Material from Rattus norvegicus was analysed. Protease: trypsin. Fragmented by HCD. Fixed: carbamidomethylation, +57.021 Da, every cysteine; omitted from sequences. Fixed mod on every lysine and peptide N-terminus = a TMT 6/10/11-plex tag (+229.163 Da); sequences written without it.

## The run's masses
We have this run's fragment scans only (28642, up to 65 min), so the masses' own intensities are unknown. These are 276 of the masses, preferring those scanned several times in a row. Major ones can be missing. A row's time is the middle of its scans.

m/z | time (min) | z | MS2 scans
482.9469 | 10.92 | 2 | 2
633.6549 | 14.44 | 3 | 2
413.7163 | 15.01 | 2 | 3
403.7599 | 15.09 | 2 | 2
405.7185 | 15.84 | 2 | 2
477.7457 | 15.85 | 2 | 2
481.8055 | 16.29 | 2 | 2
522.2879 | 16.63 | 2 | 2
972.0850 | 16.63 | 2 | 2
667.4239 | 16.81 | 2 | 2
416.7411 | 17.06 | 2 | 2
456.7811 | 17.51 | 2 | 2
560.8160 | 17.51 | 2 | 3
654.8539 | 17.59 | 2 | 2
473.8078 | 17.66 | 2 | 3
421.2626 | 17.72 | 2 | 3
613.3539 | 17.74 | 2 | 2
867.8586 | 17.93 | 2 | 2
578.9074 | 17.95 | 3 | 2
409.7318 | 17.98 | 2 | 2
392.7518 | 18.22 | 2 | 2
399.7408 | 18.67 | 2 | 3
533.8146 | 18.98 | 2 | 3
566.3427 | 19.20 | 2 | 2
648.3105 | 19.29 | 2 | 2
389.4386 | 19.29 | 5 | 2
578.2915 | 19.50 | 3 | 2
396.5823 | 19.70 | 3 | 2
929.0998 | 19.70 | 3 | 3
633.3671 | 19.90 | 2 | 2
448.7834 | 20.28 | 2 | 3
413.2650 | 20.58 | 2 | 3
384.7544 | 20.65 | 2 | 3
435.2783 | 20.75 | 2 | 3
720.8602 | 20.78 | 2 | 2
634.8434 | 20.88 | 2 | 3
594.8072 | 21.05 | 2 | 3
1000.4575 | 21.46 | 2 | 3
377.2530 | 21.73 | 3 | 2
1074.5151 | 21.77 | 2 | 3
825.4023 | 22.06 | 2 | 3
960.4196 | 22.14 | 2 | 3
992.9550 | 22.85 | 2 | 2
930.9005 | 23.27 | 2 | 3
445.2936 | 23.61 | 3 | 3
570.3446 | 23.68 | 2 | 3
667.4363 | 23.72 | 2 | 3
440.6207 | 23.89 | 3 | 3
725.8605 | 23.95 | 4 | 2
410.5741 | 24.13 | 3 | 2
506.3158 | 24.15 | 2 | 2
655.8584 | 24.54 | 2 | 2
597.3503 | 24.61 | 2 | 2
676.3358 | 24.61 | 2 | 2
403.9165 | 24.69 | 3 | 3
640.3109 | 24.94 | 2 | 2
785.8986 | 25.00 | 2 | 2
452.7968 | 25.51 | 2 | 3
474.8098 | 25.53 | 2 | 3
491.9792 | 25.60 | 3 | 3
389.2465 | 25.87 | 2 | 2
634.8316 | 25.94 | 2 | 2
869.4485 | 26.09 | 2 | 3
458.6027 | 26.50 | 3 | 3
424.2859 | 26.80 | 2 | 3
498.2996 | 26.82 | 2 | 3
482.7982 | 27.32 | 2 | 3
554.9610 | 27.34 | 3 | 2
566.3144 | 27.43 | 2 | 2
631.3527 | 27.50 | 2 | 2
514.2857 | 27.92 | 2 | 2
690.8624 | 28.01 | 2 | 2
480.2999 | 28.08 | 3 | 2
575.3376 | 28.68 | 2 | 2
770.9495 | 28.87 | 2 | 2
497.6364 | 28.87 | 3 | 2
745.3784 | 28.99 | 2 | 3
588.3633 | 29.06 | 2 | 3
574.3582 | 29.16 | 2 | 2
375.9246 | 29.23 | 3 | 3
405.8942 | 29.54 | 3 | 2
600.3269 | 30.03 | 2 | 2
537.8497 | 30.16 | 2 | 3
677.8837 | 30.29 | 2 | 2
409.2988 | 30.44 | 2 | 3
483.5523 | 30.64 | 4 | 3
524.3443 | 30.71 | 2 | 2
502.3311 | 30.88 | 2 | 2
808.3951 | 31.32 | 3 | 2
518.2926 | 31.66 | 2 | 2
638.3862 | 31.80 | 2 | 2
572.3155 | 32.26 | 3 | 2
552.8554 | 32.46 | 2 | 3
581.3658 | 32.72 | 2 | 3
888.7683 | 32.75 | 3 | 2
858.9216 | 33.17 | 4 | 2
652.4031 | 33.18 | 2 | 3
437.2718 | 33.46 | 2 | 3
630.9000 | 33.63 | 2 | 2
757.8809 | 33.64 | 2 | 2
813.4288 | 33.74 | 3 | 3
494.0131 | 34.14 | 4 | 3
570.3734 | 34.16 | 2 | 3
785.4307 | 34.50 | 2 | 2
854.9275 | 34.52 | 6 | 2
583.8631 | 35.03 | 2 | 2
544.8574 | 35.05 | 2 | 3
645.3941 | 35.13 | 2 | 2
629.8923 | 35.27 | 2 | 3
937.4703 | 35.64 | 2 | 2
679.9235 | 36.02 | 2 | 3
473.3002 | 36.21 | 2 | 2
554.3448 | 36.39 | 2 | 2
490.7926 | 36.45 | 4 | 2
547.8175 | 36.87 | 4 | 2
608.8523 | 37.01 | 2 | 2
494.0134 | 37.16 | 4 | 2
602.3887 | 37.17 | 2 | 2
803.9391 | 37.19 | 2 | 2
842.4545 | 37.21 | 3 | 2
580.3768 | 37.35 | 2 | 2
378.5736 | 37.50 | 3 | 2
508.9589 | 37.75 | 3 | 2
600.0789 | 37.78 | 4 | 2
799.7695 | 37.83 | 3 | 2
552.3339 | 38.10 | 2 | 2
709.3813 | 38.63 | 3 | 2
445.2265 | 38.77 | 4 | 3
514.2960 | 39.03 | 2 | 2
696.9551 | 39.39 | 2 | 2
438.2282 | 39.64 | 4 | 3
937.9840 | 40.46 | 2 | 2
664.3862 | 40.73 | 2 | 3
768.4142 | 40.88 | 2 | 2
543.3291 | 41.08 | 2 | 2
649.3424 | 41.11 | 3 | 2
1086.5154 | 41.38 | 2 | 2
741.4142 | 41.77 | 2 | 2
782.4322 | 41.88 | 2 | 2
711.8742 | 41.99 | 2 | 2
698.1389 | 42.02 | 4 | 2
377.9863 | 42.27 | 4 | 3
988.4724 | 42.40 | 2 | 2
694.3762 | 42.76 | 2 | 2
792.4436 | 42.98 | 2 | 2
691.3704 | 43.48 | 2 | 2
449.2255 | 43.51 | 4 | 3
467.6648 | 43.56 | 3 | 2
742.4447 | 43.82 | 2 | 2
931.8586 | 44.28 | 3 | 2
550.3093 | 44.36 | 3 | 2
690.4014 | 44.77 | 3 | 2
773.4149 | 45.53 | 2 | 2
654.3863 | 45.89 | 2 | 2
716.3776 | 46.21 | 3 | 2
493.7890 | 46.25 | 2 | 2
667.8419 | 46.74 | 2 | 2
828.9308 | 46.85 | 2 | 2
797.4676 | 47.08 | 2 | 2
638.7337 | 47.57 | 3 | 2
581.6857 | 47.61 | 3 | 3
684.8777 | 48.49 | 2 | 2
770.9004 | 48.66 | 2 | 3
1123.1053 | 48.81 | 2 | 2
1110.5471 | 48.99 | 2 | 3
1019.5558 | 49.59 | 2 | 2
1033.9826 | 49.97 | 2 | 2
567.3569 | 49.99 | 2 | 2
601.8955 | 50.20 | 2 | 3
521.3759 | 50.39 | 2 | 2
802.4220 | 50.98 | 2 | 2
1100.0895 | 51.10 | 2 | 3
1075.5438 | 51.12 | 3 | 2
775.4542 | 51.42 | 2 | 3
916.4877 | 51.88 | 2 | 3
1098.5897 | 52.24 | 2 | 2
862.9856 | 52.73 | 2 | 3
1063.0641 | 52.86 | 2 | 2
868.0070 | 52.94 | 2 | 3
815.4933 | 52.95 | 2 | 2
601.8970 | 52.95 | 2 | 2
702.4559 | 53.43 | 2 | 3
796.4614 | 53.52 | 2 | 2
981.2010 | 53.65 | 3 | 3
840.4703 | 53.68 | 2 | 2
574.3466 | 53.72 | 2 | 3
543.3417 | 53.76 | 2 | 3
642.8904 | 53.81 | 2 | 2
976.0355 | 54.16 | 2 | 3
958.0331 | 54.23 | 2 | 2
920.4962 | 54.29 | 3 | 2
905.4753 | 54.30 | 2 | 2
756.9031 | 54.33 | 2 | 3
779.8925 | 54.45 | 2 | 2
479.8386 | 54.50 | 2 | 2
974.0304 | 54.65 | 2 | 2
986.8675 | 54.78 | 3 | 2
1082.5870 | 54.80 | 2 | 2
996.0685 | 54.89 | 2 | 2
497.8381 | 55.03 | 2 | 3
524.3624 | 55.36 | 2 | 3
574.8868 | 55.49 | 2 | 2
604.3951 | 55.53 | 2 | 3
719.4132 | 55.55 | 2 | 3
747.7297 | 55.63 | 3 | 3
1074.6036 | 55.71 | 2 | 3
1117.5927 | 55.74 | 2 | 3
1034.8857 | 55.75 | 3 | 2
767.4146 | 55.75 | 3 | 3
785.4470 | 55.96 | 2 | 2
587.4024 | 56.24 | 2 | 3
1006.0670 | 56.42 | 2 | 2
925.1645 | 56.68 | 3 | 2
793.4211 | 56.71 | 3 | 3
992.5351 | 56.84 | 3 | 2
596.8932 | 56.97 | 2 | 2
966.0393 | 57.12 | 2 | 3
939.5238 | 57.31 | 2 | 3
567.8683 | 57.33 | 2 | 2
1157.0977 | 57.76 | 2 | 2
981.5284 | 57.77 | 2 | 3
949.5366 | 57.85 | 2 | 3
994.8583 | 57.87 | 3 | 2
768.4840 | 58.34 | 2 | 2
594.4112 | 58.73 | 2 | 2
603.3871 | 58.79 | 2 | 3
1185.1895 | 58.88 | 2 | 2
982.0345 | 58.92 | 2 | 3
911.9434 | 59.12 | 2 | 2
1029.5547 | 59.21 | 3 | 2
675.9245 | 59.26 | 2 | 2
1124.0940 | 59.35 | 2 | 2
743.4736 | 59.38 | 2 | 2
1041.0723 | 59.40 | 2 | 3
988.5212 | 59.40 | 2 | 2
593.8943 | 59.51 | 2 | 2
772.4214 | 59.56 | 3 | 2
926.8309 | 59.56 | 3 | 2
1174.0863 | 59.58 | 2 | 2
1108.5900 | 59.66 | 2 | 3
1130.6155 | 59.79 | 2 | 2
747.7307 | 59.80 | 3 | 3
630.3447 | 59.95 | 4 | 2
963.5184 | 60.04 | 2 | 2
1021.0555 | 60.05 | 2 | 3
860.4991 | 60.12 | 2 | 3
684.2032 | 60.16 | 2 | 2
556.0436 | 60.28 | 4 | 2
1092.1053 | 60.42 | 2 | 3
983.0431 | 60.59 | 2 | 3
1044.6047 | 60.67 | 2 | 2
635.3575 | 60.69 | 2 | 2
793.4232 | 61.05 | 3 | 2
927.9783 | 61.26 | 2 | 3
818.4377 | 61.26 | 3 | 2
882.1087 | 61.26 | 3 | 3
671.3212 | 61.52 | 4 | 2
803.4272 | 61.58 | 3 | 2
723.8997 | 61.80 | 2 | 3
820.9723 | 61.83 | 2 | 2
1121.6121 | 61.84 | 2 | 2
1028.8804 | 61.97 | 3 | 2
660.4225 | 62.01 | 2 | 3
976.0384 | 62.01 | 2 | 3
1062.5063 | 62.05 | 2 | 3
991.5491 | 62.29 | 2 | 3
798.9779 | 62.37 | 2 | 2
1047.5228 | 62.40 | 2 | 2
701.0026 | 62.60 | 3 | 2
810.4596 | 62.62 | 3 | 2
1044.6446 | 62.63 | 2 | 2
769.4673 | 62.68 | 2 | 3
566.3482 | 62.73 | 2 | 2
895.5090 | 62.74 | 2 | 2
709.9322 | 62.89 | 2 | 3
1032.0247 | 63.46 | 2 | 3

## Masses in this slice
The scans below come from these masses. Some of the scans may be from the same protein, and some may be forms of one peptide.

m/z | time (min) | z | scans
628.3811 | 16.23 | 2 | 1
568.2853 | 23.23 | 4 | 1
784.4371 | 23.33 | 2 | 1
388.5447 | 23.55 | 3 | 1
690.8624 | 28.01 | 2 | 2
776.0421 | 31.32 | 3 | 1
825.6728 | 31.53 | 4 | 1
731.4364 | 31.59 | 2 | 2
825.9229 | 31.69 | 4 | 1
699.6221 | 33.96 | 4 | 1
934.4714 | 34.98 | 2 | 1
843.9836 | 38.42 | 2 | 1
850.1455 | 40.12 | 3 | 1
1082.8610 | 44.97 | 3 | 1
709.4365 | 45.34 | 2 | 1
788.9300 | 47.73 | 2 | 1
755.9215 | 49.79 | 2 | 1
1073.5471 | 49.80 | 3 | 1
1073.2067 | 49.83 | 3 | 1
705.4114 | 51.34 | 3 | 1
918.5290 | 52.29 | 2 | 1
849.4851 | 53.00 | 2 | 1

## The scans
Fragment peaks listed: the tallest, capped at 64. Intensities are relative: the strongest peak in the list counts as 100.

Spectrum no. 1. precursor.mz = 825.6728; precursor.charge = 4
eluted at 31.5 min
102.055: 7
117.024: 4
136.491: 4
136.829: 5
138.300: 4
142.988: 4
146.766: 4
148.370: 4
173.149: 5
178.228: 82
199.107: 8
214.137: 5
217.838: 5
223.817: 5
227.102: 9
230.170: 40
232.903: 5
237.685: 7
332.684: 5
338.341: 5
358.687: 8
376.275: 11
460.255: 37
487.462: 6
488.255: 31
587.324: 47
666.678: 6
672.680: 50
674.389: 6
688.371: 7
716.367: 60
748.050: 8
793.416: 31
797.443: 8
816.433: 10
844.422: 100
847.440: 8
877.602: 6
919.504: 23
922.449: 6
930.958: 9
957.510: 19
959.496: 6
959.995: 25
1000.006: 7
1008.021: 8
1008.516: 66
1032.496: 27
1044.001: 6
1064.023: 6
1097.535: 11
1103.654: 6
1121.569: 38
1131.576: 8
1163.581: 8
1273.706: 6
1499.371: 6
Matched peaks: 844.422 b5, 1008.516 y13 2+, 716.367 b4, 672.680 y13 3+, 587.324 b3, 230.170 tag ion, 1121.569 y15 2+, 460.255 y5 2+, 488.255 b2, 959.995 y12 2+, 919.504 y5, 957.510 b6, 376.275 y1, 816.433 a5, 227.102 int(PE), 199.107 int(TP), 1163.581 y7, 748.050 y15 3+, 102.055 imm(E), 688.371 a4, 1000.006 y13-NH3 2+, 1064.023 y14-H2O 2+
Candidate: EEVEQITPEPPEGKDEDEREEK (almost certain, 99%)
From: DNA (cytosine-5)-methyltransferase 1 (Dnmt1, Q9Z330)

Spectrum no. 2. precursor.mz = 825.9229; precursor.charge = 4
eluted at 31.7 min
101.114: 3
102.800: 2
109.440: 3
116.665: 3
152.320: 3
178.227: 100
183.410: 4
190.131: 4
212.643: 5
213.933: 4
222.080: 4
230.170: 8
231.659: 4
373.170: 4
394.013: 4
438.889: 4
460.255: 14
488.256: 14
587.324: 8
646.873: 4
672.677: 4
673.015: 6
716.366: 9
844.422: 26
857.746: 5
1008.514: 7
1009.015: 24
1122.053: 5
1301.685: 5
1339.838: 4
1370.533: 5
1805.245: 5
Matched peaks: 844.422 b5, 1009.015 y13 2+ 13C, 488.256 b2, 460.255 y5 2+, 716.366 b4, 230.170 tag ion, 587.324 b3, 1008.514 y13 2+, 673.015 y13 3+ 13C, 672.677 y13 3+
Candidate: EEVEQITPEPPEGKDEDEREEK with an M+1 precursor (highly likely, 90%)
From: DNA (cytosine-5)-methyltransferase 1 (Dnmt1, Q9Z330)

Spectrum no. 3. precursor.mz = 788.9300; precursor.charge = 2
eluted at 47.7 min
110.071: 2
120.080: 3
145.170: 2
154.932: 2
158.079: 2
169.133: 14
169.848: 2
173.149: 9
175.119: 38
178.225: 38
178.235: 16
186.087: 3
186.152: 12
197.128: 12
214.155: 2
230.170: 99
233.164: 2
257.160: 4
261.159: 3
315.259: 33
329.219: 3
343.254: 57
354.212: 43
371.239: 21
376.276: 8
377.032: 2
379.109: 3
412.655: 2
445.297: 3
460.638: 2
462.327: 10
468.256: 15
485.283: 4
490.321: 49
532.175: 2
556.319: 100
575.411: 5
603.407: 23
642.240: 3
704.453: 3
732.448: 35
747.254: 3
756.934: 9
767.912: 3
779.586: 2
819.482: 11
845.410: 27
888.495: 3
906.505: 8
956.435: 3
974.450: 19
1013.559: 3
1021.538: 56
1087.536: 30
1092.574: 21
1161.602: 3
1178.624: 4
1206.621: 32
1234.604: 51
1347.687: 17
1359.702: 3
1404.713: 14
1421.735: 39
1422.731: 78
Matched peaks: 556.319 y5, 230.170 tag ion, 343.254 b1, 1021.538 b7, 1234.604 y11, 490.321 b2, 354.212 y3-NH3, 175.119 y1, 732.448 b4, 315.259 a1, 1206.621 b9, 1087.536 y10, 845.410 y8, 603.407 b3, 371.239 y3, 1092.574 b8, 974.450 y9, 468.256 y4-NH3, 169.133 int(PV-CO), 197.128 int(PV), 819.482 b5, 462.327 a2, 906.505 b6, 575.411 a3, 485.283 y4, 1178.624 a9, 257.160 y2-NH3, 261.159 int(FL), 704.453 a4, 956.435 y9-H2O, 120.080 imm(F), 186.087 int(AN), 888.495 b6-H2O, 233.164 int(FL-CO)
Candidate: LFLESSDANPVR (almost certain, 99%)
From: Midasin (Mdn1, A0A0G2K9L9)

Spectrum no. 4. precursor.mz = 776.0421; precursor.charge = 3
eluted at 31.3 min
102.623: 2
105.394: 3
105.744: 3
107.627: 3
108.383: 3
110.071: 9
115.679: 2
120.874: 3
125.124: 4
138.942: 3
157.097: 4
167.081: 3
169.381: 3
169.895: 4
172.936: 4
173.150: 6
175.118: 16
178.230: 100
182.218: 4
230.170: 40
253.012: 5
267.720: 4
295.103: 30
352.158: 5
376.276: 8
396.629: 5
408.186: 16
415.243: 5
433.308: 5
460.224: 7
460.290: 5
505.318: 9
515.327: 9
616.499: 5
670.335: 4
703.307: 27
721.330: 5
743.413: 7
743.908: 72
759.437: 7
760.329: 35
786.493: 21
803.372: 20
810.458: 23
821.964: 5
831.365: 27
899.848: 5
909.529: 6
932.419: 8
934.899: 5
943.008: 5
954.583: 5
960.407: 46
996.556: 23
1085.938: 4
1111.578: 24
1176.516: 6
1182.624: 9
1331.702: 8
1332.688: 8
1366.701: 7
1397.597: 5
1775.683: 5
Matched peaks: 960.407 b7, 230.170 tag ion, 760.329 b5, 831.365 b6, 703.307 b4, 1111.578 y10, 996.556 y9, 810.458 y7, 803.372 a6, 175.118 y1, 515.327 y4, 1182.624 y11, 110.071 imm(H), 932.419 a7, 460.224 b2, 1366.701 y13, 909.529 y8
Candidate: DDQDGAEPSAN(+0.98)SVSAHNLLR (almost certain, 99%)
From: Spermatogenesis-associated protein 20 (Spata20, Q6T393)

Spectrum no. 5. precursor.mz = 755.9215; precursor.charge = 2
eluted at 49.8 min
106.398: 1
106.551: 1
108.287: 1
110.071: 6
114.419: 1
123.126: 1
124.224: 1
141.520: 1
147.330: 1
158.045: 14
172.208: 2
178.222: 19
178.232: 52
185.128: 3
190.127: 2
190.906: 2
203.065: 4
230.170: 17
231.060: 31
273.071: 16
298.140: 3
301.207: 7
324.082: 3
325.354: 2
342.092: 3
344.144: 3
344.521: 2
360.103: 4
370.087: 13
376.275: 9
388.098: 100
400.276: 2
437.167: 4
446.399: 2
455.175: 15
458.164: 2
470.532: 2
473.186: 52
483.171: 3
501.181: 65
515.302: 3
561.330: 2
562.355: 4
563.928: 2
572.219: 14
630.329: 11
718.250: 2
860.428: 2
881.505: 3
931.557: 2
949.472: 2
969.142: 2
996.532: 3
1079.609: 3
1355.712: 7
Matched peaks: 230.170 tag ion, 630.329 b4, 376.275 y1, 301.207 b1, 562.355 y2, 515.302 b3, 881.505 y5, 996.532 y6, 400.276 b2, 860.428 b6-H2O
Candidate: AVDDFTAWK (highly likely, 90%)
From: Midasin (Mdn1, A0A0G2K9L9)

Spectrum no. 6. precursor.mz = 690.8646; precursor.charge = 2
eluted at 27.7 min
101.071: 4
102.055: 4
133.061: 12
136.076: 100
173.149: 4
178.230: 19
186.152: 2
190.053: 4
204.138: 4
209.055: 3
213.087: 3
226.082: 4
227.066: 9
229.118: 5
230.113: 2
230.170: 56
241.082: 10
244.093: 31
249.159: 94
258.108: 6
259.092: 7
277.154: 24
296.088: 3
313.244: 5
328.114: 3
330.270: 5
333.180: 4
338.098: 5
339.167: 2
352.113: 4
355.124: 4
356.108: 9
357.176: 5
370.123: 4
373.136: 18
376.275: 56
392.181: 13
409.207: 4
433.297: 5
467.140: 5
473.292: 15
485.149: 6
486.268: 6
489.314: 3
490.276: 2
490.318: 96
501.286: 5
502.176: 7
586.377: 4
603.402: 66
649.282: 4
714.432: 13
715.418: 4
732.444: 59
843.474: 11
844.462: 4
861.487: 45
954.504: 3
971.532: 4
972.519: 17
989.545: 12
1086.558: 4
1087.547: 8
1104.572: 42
Matched peaks: -
Candidate: no peptide assigned

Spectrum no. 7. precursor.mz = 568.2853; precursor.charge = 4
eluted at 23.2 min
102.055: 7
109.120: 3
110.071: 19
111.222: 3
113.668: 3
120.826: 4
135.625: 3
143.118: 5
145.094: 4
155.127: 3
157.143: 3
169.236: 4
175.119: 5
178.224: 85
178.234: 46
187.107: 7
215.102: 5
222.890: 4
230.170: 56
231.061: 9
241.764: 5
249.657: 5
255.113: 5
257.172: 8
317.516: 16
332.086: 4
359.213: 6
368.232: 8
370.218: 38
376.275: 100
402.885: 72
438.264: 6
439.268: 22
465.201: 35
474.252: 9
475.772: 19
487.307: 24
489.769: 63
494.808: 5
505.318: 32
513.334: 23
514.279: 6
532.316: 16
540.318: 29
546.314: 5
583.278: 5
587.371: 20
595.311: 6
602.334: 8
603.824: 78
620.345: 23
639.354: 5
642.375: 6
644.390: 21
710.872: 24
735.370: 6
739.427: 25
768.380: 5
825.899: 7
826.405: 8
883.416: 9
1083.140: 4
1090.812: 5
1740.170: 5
Matched peaks: 376.275 y1, 603.824 b9 2+, 402.885 b9 3+, 489.769 b7 2+, 230.170 tag ion, 505.318 y2, 487.307 y2-H2O, 710.872 b11 2+, 620.345 y3, 110.071 imm(H), 231.061 int(DD), 883.416 b14 2+, 474.252 b11 3+, 826.405 b13 2+ 13C, 602.334 y3-H2O, 102.055 imm(E), 825.899 b13 2+, 187.107 int(DV-CO), 595.311 b9-NH3 2+, 735.370 y4, 359.213 b1, 546.314 b8 2+, 768.380 b12 2+, 215.102 int(DV)
Candidate: EARPGTHLDVDDDDEK (highly likely, 95%)
From: DNA (cytosine-5)-methyltransferase 1 (Dnmt1, Q9Z330)

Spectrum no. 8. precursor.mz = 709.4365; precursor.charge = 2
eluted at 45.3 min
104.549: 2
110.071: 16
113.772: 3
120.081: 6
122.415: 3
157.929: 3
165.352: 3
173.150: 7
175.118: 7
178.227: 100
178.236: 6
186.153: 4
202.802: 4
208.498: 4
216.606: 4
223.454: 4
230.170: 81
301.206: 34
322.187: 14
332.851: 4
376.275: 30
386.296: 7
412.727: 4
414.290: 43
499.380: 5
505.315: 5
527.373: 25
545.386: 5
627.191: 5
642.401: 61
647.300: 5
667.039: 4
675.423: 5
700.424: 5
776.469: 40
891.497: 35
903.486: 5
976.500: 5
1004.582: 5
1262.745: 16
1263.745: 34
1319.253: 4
Matched peaks: 230.170 tag ion, 642.401 b4, 414.290 b2, 776.469 y5, 891.497 y6, 301.206 b1, 376.275 y1, 527.373 b3, 386.296 a2, 1004.582 y7, 499.380 a3, 675.423 y4, 505.315 y2, 700.424 precursor-H2O 2+
Candidate: ALLN(+0.98)TGLEK (almost certain, 99%)
From: Spermatogenesis-associated protein 20 (Spata20, Q6T393)

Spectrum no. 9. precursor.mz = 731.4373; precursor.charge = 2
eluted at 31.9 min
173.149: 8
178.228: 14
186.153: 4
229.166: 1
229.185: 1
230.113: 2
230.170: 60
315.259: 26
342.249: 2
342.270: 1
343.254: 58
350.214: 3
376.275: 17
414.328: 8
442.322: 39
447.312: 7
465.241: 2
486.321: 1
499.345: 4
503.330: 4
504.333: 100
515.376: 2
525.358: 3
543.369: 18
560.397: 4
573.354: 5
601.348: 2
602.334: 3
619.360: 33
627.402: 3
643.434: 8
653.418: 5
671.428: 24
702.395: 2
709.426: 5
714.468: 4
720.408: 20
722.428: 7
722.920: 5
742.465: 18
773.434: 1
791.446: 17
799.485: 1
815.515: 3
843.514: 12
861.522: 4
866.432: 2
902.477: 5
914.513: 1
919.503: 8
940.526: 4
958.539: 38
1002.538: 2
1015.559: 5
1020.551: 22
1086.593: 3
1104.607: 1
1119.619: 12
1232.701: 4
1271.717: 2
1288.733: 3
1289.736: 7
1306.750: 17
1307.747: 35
Matched peaks: 504.333 y3, 230.170 tag ion, 343.254 b1, 442.322 b2, 958.539 b7, 619.360 y4, 315.259 a1, 671.428 b4, 1020.551 y8, 720.408 y5, 742.465 b5, 543.369 b3, 376.275 y1, 791.446 y6, 1119.619 y9, 843.514 b6, 919.503 y7, 414.328 a2, 643.434 a4, 722.428 precursor-H2O 2+, 447.312 y2, 722.920 precursor-NH3 2+, 1015.559 b8, 653.418 b4-H2O, 902.477 y7-NH3, 714.468 a5, 940.526 b7-H2O, 1086.593 b9, 602.334 y4-NH3, 525.358 b3-H2O, 815.515 a6, 702.395 y5-H2O, 601.348 y4-H2O, 515.376 a3, 230.113 int(TQ), 1002.538 y8-H2O, 773.434 y6-H2O, 486.321 y3-H2O
Candidate: LVTQATN(+0.98)GAK (almost certain, 99%)
From: Spermatogenesis-associated protein 20 (Spata20, Q6T393)

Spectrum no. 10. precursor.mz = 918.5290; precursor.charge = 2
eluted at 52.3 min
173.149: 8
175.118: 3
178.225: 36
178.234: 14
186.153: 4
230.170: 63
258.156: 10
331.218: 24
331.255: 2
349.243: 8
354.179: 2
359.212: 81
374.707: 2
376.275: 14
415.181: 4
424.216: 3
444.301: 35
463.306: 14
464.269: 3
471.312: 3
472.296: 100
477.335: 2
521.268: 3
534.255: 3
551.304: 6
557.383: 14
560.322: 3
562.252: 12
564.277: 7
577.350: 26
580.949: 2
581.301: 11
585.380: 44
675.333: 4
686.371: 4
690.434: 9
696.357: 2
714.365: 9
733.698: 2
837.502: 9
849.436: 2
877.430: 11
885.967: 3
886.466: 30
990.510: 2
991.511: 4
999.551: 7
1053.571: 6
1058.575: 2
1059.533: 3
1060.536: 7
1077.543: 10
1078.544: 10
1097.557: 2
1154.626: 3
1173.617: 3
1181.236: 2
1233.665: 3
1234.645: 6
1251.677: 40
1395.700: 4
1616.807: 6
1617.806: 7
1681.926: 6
Matched peaks: 472.296 b2, 359.212 b1, 230.170 tag ion, 585.380 b3, 1251.677 y9, 444.301 a2, 577.350 y3, 331.218 a1, 376.275 y1, 557.383 a3, 463.306 y2, 562.252 int(PTSEF), 837.502 y5, 690.434 y4, 999.551 b7, 1053.571 y7, 1234.645 y9-NH3, 415.181 int(PTSE), 675.333 int(PTSEFI), 560.322 y3-NH3, 1154.626 y8, 1233.665 y9-H2O
Candidate: EIIPTSEFINSK (almost certain, 99%)
From: E3 ubiquitin-protein ligase TRIP12 (Trip12, F1LP64)

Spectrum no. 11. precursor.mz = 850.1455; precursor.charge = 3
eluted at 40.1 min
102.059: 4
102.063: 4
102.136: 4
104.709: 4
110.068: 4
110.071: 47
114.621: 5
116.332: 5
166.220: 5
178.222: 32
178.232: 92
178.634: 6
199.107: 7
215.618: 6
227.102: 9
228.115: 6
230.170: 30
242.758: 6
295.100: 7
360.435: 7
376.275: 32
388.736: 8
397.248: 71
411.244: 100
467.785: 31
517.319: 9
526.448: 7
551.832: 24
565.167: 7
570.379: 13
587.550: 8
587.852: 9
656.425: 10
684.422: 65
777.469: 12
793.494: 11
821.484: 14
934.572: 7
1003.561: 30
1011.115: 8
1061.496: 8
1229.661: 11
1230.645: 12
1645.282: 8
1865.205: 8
Matched peaks: 411.244 b5 2+, 684.422 b4, 110.071 imm(H), 376.275 y1, 467.785 b6 2+, 1003.561 y7, 230.170 tag ion, 551.832 b8-H2O 2+, 821.484 b5, 570.379 b3, 777.469 y5, 1229.661 y9, 656.425 a4, 227.102 int(PE), 517.319 b7 2+, 587.852 b9-NH3 2+, 934.572 b6, 199.107 int(PE-CO)
Candidate: IINNHLVSAQPEPESNSLK (almost certain, 99%)
From: MORC family CW-type zinc finger 3 (Morc3, A0A096MIX0)

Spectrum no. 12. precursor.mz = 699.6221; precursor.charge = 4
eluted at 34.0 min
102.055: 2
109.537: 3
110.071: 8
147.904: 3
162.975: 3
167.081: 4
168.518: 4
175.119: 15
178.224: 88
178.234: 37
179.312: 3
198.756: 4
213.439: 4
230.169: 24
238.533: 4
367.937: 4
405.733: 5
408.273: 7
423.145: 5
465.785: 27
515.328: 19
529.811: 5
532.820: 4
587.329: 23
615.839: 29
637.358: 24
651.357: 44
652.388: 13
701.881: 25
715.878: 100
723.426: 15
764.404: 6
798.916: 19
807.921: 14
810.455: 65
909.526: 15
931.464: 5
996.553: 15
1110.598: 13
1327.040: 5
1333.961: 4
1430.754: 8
Relative to scan 4, this peptide measures about 469.35 Da heavier. Recurring here: that scan's y1, y4, y7, y8 and y9.
Matched peaks: 715.878 b9 2+, 810.455 y7, 651.357 b8 2+, 615.839 b7 2+, 465.785 b4 2+, 230.169 tag ion, 587.329 b6 2+, 515.328 y4, 798.916 b11-H2O 2+, 723.426 y6, 909.526 y8, 996.553 y9, 175.119 y1, 807.921 b11 2+, 652.388 y5, 1110.598 y10, 110.071 imm(H), 1430.754 b9, 408.273 b3 2+, 764.404 b10 2+, 405.733 y7 2+, 529.811 b5 2+, 102.055 imm(E)
Candidate: LKDDQDGAEPSANSVSAHNLLR (almost certain, 99%)
From: Spermatogenesis-associated protein 20 (Spata20, Q6T393)

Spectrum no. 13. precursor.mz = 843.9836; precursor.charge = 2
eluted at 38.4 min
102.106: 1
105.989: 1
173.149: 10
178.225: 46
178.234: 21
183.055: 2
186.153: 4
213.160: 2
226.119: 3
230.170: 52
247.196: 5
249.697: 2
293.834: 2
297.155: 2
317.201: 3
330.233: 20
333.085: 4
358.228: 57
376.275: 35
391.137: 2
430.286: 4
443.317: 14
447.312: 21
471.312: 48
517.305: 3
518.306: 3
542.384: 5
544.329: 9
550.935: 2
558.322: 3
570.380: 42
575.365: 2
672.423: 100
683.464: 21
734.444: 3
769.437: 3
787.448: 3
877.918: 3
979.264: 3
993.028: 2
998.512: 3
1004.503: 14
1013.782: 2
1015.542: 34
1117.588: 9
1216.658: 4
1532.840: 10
Matched peaks: 672.423 y4, 358.228 b1, 230.170 tag ion, 471.312 b2, 570.380 b3, 376.275 y1, 1015.542 b7, 683.464 b4, 447.312 y2, 330.233 a1, 1004.503 y7, 443.317 a2, 1117.588 y8, 542.384 a3, 333.085 int(CGD), 1216.658 y9, 430.286 y2-NH3, 769.437 y5-H2O, 787.448 y5, 226.119 int(PQ), 998.512 b7-NH3, 575.365 y3, 297.155 int(PQA), 213.160 int(IV)
Candidate: QIVICGDPQAK (almost certain, 99%)
From: Spermatogenesis-associated protein 20 (Spata20, Q6T393)

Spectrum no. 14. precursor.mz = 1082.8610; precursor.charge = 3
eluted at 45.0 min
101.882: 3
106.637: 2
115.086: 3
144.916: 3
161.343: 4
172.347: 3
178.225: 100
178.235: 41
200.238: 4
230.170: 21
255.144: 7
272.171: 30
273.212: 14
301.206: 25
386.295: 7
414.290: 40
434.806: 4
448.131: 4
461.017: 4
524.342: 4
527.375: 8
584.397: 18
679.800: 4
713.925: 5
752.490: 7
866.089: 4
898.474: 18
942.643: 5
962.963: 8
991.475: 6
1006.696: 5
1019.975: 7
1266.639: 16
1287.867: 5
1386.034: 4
Matched peaks: 414.290 b2, 272.171 y2, 301.206 b1, 230.170 tag ion, 584.397 b4, 898.474 y9, 1266.639 y13, 273.212 a1, 527.375 b3, 1019.975 y20 2+, 255.144 y2-NH3, 752.490 b6, 386.295 a2
Candidate: ALLGPAPEDDDERAADDGPVDQALGAGEPR (highly likely, 90%)
From: KIF-binding protein (Kifbp, Q4G074)

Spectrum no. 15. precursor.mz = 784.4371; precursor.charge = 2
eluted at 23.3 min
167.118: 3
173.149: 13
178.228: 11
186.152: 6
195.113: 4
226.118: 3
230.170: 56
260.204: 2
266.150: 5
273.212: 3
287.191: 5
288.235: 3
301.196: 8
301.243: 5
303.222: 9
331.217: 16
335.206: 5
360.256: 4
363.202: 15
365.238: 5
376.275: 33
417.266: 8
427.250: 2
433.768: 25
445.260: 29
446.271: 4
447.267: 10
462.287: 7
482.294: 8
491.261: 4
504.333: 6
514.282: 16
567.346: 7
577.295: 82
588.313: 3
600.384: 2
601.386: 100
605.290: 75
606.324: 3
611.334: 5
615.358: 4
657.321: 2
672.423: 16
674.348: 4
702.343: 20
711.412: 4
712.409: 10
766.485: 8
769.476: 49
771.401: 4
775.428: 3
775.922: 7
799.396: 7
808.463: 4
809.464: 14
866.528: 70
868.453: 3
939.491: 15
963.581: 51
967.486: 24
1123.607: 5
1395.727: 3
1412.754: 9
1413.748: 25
Matched peaks: 601.386 y3, 577.295 a3, 605.290 b3, 866.528 y6, 230.170 tag ion, 963.581 y7, 769.476 y5, 376.275 y1, 445.260 b2, 433.768 y6 2+, 967.486 b7, 702.343 b4, 331.217 b1, 672.423 y4, 939.491 a7, 363.202 int(PPPA), 303.222 a1, 482.294 y7 2+, 417.266 a2, 799.396 b5, 775.922 precursor-NH3 2+, 504.333 y2, 266.150 int(PPA), 1123.607 y8, 771.401 a5, 195.113 int(PP), 491.261 int(PPAPQ), 674.348 a4, 775.428 precursor-H2O 2+, 167.118 int(PP-CO), 588.313 int(PPPAPQ), 226.118 int(PQ), 427.250 b2-H2O
Candidate: TNCPPPAPQK (almost certain, 99%)
From: Spermatogenesis-associated protein 20 (Spata20, Q6T393)

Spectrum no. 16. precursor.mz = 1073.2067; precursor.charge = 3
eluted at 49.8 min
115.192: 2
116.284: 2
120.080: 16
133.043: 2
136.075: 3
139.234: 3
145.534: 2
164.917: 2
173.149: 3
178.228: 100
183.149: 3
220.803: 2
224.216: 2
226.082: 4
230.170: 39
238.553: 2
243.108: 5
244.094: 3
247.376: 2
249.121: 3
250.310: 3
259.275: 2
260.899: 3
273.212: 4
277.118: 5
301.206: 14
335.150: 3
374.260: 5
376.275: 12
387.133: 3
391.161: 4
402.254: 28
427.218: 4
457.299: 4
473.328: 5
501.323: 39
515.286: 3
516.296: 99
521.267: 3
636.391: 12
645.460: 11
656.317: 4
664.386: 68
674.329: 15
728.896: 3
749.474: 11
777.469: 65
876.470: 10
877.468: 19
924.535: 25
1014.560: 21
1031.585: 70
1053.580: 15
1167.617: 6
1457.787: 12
Matched peaks: 516.296 y6 2+, 1031.585 y6, 664.386 b4, 777.469 b5, 501.323 b3, 230.170 tag ion, 402.254 b2, 924.535 b6, 1014.560 y6-NH3, 120.080 imm(F), 1053.580 b7, 301.206 b1, 376.275 y1, 1457.787 y10, 636.391 a4, 749.474 a5, 645.460 y3, 1167.617 b8, 473.328 a3, 374.260 a2, 243.108 int(NQ), 277.118 int(FE), 656.317 int(PCELR), 391.161 int(FEN), 427.218 int(PITD), 226.082 int(EN-H2O), 273.212 a1, 387.133 int(PCE), 136.075 imm(Y), 244.094 int(EN), 249.121 int(FE-CO), 133.043 imm(C(cam))
Candidate: ATVYIFENQACSM(+15.99)PITDPCELRK (almost certain, 99%)
From: Spermatogenesis-associated protein 20 (Spata20, Q6T393)

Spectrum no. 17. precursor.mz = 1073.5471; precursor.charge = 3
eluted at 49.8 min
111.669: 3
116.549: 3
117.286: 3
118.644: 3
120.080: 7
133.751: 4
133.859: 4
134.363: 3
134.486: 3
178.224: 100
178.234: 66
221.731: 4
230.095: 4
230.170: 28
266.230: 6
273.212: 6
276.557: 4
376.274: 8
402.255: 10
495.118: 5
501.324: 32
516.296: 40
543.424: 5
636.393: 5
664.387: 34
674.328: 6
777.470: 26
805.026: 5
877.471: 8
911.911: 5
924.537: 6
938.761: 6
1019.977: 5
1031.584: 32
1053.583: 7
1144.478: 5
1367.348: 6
Matched peaks: 516.296 y6 2+, 664.387 b4, 1031.584 y6, 501.324 b3, 230.170 tag ion, 777.470 b5, 402.255 b2, 376.274 y1, 1053.583 b7, 120.080 imm(F), 924.537 b6, 273.212 a1, 636.393 a4
Candidate: ATVYIFENQACSM(+15.99)PITDPCELRK with an M+1 precursor (more likely than not, 80%); else ATVYIFENQACSMP(+15.99)ITDPCELRK with an M+1 precursor (less likely, 10%)
From: Spermatogenesis-associated protein 20 (Spata20, Q6T393)

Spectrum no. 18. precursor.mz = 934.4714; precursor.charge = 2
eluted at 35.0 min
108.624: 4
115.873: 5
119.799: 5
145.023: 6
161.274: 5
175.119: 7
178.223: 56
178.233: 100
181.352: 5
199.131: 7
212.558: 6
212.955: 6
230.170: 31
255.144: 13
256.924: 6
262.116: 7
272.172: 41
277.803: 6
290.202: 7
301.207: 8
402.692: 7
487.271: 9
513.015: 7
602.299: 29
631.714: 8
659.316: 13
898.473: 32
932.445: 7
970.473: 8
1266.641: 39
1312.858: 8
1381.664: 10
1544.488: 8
Against scan 14, the neutral mass is about 1378.63 Da lighter. Recurring here: that scan's b1, y2, y9 and y13.
Matched peaks: 272.172 y2, 1266.641 y13, 898.473 y9, 230.170 tag ion, 602.299 b4, 255.144 y2-NH3, 659.316 b5, 1381.664 y14, 487.271 b3, 301.207 b1, 970.473 b8, 175.119 y1
Candidate: AADDGPVDQALGAGEPR (highly likely, 90%)
From: KIF-binding protein (Kifbp, Q4G074)

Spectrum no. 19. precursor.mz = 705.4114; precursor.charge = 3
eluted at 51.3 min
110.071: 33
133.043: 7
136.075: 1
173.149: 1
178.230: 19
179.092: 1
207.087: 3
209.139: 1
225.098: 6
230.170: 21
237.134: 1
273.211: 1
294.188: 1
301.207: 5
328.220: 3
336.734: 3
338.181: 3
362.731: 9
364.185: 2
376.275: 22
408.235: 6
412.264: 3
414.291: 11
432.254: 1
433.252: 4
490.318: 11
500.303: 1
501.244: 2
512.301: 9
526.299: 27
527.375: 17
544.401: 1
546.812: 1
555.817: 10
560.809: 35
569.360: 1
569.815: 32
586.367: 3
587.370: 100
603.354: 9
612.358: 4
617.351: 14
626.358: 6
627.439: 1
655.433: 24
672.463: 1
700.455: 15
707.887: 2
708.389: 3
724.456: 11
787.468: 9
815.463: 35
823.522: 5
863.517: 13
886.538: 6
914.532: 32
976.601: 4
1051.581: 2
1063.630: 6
Matched peaks: 587.370 y3, 560.809 b8-H2O 2+, 815.463 b5, 110.071 imm(H), 914.532 b6, 569.815 b8 2+, 526.299 b7 2+, 655.433 b4, 376.275 y1, 230.170 tag ion, 527.375 b3, 700.455 y4, 617.351 b9-H2O 2+, 863.517 y5, 414.291 b2, 490.318 y2, 787.468 a5, 133.043 imm(C(cam)), 886.538 a6, 225.098 int(HS), 1063.630 y7, 626.358 b9 2+, 301.207 b1, 976.601 y6, 338.181 int(HSI), 207.087 int(HS-H2O), 708.389 b10 2+ 13C, 707.887 b10 2+, 364.185 int(SIY), 501.244 int(LQCV), 1051.581 b7, 209.139 int(VH-CO), 273.211 a1, 294.188 y3 2+, 569.360 y3-H2O, 627.439 a4, 136.075 imm(Y), 237.134 int(VH)
Candidate: ALLQCVHSIYIPNK (almost certain, 99%)
From: Spermatogenesis-associated protein 20 (Spata20, Q6T393)

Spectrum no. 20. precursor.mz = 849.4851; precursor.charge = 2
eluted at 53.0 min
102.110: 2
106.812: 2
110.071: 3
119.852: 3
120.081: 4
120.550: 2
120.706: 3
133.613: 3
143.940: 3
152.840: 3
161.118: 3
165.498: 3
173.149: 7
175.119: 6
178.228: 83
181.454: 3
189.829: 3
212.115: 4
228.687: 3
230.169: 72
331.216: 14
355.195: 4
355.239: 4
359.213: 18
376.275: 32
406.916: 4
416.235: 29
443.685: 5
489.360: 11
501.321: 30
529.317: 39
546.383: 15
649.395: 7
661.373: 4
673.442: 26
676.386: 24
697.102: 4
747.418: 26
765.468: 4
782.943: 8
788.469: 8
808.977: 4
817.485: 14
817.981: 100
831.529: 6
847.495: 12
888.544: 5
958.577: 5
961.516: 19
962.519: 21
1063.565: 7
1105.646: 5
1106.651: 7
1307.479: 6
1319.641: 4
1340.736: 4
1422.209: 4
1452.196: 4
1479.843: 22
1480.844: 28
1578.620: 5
Matched peaks: 230.169 tag ion, 529.317 b3, 376.275 y1, 501.321 a3, 416.235 b2, 747.418 b5, 673.442 y4-CH4SO, 676.386 b4, 962.519 b7 13C, 961.516 b7, 359.213 b1, 331.216 a1, 817.485 precursor-CH4SO 2+, 489.360 y2, 788.469 y5-CH4SO, 958.577 y7-CH4SO, 1105.646 y8-CH4SO, 120.081 imm(F), 661.373 y10-H2O 2+
Candidate: EGIFAVDTM(+15.99)LK (almost certain, 99%)
From: E3 ubiquitin-protein ligase TRIP12 (Trip12, F1LP64)

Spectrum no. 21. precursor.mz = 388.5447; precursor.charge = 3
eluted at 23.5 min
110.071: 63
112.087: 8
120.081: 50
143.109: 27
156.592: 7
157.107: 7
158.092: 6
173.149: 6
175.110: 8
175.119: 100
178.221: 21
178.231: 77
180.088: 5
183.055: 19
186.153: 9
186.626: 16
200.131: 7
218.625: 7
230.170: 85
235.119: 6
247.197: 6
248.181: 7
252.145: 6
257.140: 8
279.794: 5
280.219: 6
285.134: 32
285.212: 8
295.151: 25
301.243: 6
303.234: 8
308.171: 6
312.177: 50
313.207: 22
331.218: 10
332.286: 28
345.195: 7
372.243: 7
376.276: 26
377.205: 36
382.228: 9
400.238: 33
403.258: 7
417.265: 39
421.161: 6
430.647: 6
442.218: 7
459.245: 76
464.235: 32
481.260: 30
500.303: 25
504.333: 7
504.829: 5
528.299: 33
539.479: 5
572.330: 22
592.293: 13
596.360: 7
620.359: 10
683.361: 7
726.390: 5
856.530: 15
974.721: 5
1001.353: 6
Matched peaks: 175.119 y1, 230.170 tag ion, 459.245 y3, 110.071 imm(H), 120.081 imm(F), 312.177 y2, 377.205 b1, 528.299 b3-CH4SO, 400.238 b2-CH4SO, 464.235 b2, 295.151 y2-NH3, 572.330 y4, 592.293 b3, 112.087 imm(R-NH3), 156.592 y2 2+, 442.218 y3-NH3, 683.361 y5-NH3, 157.107 y1-H2O, 158.092 y1-NH3
Candidate: M(+15.99)SQLFHR (almost certain, 99%)
From: E3 ubiquitin-protein ligase TRIP12 (Trip12, F1LP64)

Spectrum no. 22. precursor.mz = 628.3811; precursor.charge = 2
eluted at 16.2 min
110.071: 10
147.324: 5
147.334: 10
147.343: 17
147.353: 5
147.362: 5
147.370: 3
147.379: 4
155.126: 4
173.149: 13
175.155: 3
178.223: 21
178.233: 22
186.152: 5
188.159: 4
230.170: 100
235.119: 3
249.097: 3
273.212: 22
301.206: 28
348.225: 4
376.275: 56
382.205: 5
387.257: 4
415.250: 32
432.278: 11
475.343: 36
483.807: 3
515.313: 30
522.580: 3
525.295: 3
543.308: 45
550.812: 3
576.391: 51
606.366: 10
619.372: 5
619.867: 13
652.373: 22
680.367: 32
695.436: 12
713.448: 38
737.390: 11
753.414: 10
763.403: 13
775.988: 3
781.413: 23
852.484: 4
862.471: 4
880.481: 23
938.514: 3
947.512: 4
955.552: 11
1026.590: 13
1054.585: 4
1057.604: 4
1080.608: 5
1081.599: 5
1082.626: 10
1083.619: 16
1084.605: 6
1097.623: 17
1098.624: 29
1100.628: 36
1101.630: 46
Matched peaks: 230.170 tag ion, 376.275 y1, 576.391 y3, 543.308 b3, 713.448 y4, 475.343 y2, 680.367 b4, 415.250 b2, 515.313 a3, 301.206 b1, 781.413 b5, 880.481 b6, 273.212 a1, 652.373 a4, 763.403 b5-H2O, 619.867 precursor-NH3 2+, 695.436 y4-H2O, 955.552 y6, 753.414 a5, 110.071 imm(H), 382.205 b5-H2O 2+, 619.372 precursor-H2O 2+, 862.471 b6-H2O, 852.484 a6, 387.257 a2, 348.225 y4-H2O 2+, 525.295 b3-H2O
Candidate: ANQHTVK (almost certain, 99%)
From: Y+L amino acid transporter 2 (Slc7a6, D3ZMM8)

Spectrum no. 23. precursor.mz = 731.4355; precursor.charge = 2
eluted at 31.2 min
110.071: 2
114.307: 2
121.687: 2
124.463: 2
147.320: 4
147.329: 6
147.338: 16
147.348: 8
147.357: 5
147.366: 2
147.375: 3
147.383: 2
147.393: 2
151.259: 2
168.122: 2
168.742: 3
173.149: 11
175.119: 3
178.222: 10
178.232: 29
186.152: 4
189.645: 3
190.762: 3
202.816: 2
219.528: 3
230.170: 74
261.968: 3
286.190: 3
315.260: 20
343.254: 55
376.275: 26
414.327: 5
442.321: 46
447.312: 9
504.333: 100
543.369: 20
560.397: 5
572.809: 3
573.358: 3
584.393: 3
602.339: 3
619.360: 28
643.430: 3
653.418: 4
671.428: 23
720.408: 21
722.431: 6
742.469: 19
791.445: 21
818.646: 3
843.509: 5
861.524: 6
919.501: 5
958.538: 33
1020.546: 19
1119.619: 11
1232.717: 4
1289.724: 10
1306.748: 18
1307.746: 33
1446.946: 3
The same precursor as scan 9. Shared peaks include that scan's y2, y3, y4, y5, y6, y7, y8 and y9.
Matched peaks: 504.333 y3, 230.170 tag ion, 343.254 b1, 442.321 b2, 958.538 b7, 619.360 y4, 376.275 y1, 671.428 b4, 720.408 y5, 791.445 y6, 543.369 b3, 315.260 a1, 1020.546 y8, 742.469 b5, 1119.619 y9, 447.312 y2, 722.431 precursor-H2O 2+, 843.509 b6, 919.501 y7, 414.327 a2, 653.418 b4-H2O, 643.430 a4, 602.339 y4-NH3
Candidate: LVTQATN(+0.98)GAK (almost certain, 99%)
From: Spermatogenesis-associated protein 20 (Spata20, Q6T393)

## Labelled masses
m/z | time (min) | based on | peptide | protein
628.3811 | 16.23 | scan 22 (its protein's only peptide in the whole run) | ANQHTVK | Slc7a6 (rests on one peptide)
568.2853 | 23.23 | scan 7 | EARPGTHLDVDDDDEK | Dnmt1
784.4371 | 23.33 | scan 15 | TNCPPPAPQK | Spata20
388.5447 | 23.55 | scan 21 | M(+15.99)SQLFHR | Trip12
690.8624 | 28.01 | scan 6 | unknown | -
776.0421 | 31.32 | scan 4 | DDQDGAEPSAN(+0.98)SVSAHNLLR | Spata20
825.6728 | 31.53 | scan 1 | EEVEQITPEPPEGKDEDEREEK | Dnmt1
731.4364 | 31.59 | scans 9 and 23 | LVTQATN(+0.98)GAK | Spata20
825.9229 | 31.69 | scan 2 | EEVEQITPEPPEGKDEDEREEK with an M+1 precursor | Dnmt1
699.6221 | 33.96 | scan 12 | LKDDQDGAEPSANSVSAHNLLR | Spata20
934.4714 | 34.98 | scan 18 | AADDGPVDQALGAGEPR | Kifbp
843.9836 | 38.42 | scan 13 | QIVICGDPQAK | Spata20
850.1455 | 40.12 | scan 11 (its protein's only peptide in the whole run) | IINNHLVSAQPEPESNSLK | Morc3 (rests on one peptide)
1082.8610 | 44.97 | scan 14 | ALLGPAPEDDDERAADDGPVDQALGAGEPR | Kifbp
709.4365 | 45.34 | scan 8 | ALLN(+0.98)TGLEK | Spata20
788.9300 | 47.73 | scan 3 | LFLESSDANPVR | Mdn1
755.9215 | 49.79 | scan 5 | AVDDFTAWK | Mdn1
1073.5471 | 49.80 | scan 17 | ATVYIFENQACSM(+15.99)PITDPCELRK with an M+1 precursor (site uncertain) | Spata20
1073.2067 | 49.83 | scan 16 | ATVYIFENQACSM(+15.99)PITDPCELRK | Spata20
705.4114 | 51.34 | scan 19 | ALLQCVHSIYIPNK | Spata20
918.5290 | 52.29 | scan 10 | EIIPTSEFINSK | Trip12
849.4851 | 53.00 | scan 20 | EGIFAVDTM(+15.99)LK | Trip12

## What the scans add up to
- Scans 1, 2 and 7: 2 peptides of DNA (cytosine-5)-methyltransferase 1 (Dnmt1, Q9Z330). These scans cover residues 261-276 and 298-319 of its 1622 residues.
- Scans 3 and 5: 2 peptides of Midasin (Mdn1, A0A0G2K9L9). These scans cover residues 126-137 and 4465-4473 of its 5589 residues.
- Scans 4, 8, 9, 12, 13, 15, 16, 17, 19 and 23: 8 peptides of Spermatogenesis-associated protein 20 (Spata20, Q6T393). These scans cover residues 54-63, 482-490, 531-540, 637-658, 706-716, 720-733 and 763-785 of its 789 residues.
- Scans 10, 20 and 21: 3 peptides of E3 ubiquitin-protein ligase TRIP12 (Trip12, F1LP64). These scans cover residues 429-435, 747-757 and 1529-1540 of its 2025 residues.
- Scans 14 and 18: 2 peptides of KIF-binding protein (Kifbp, Q4G074). These scans cover residues 48-77 of its 617 residues.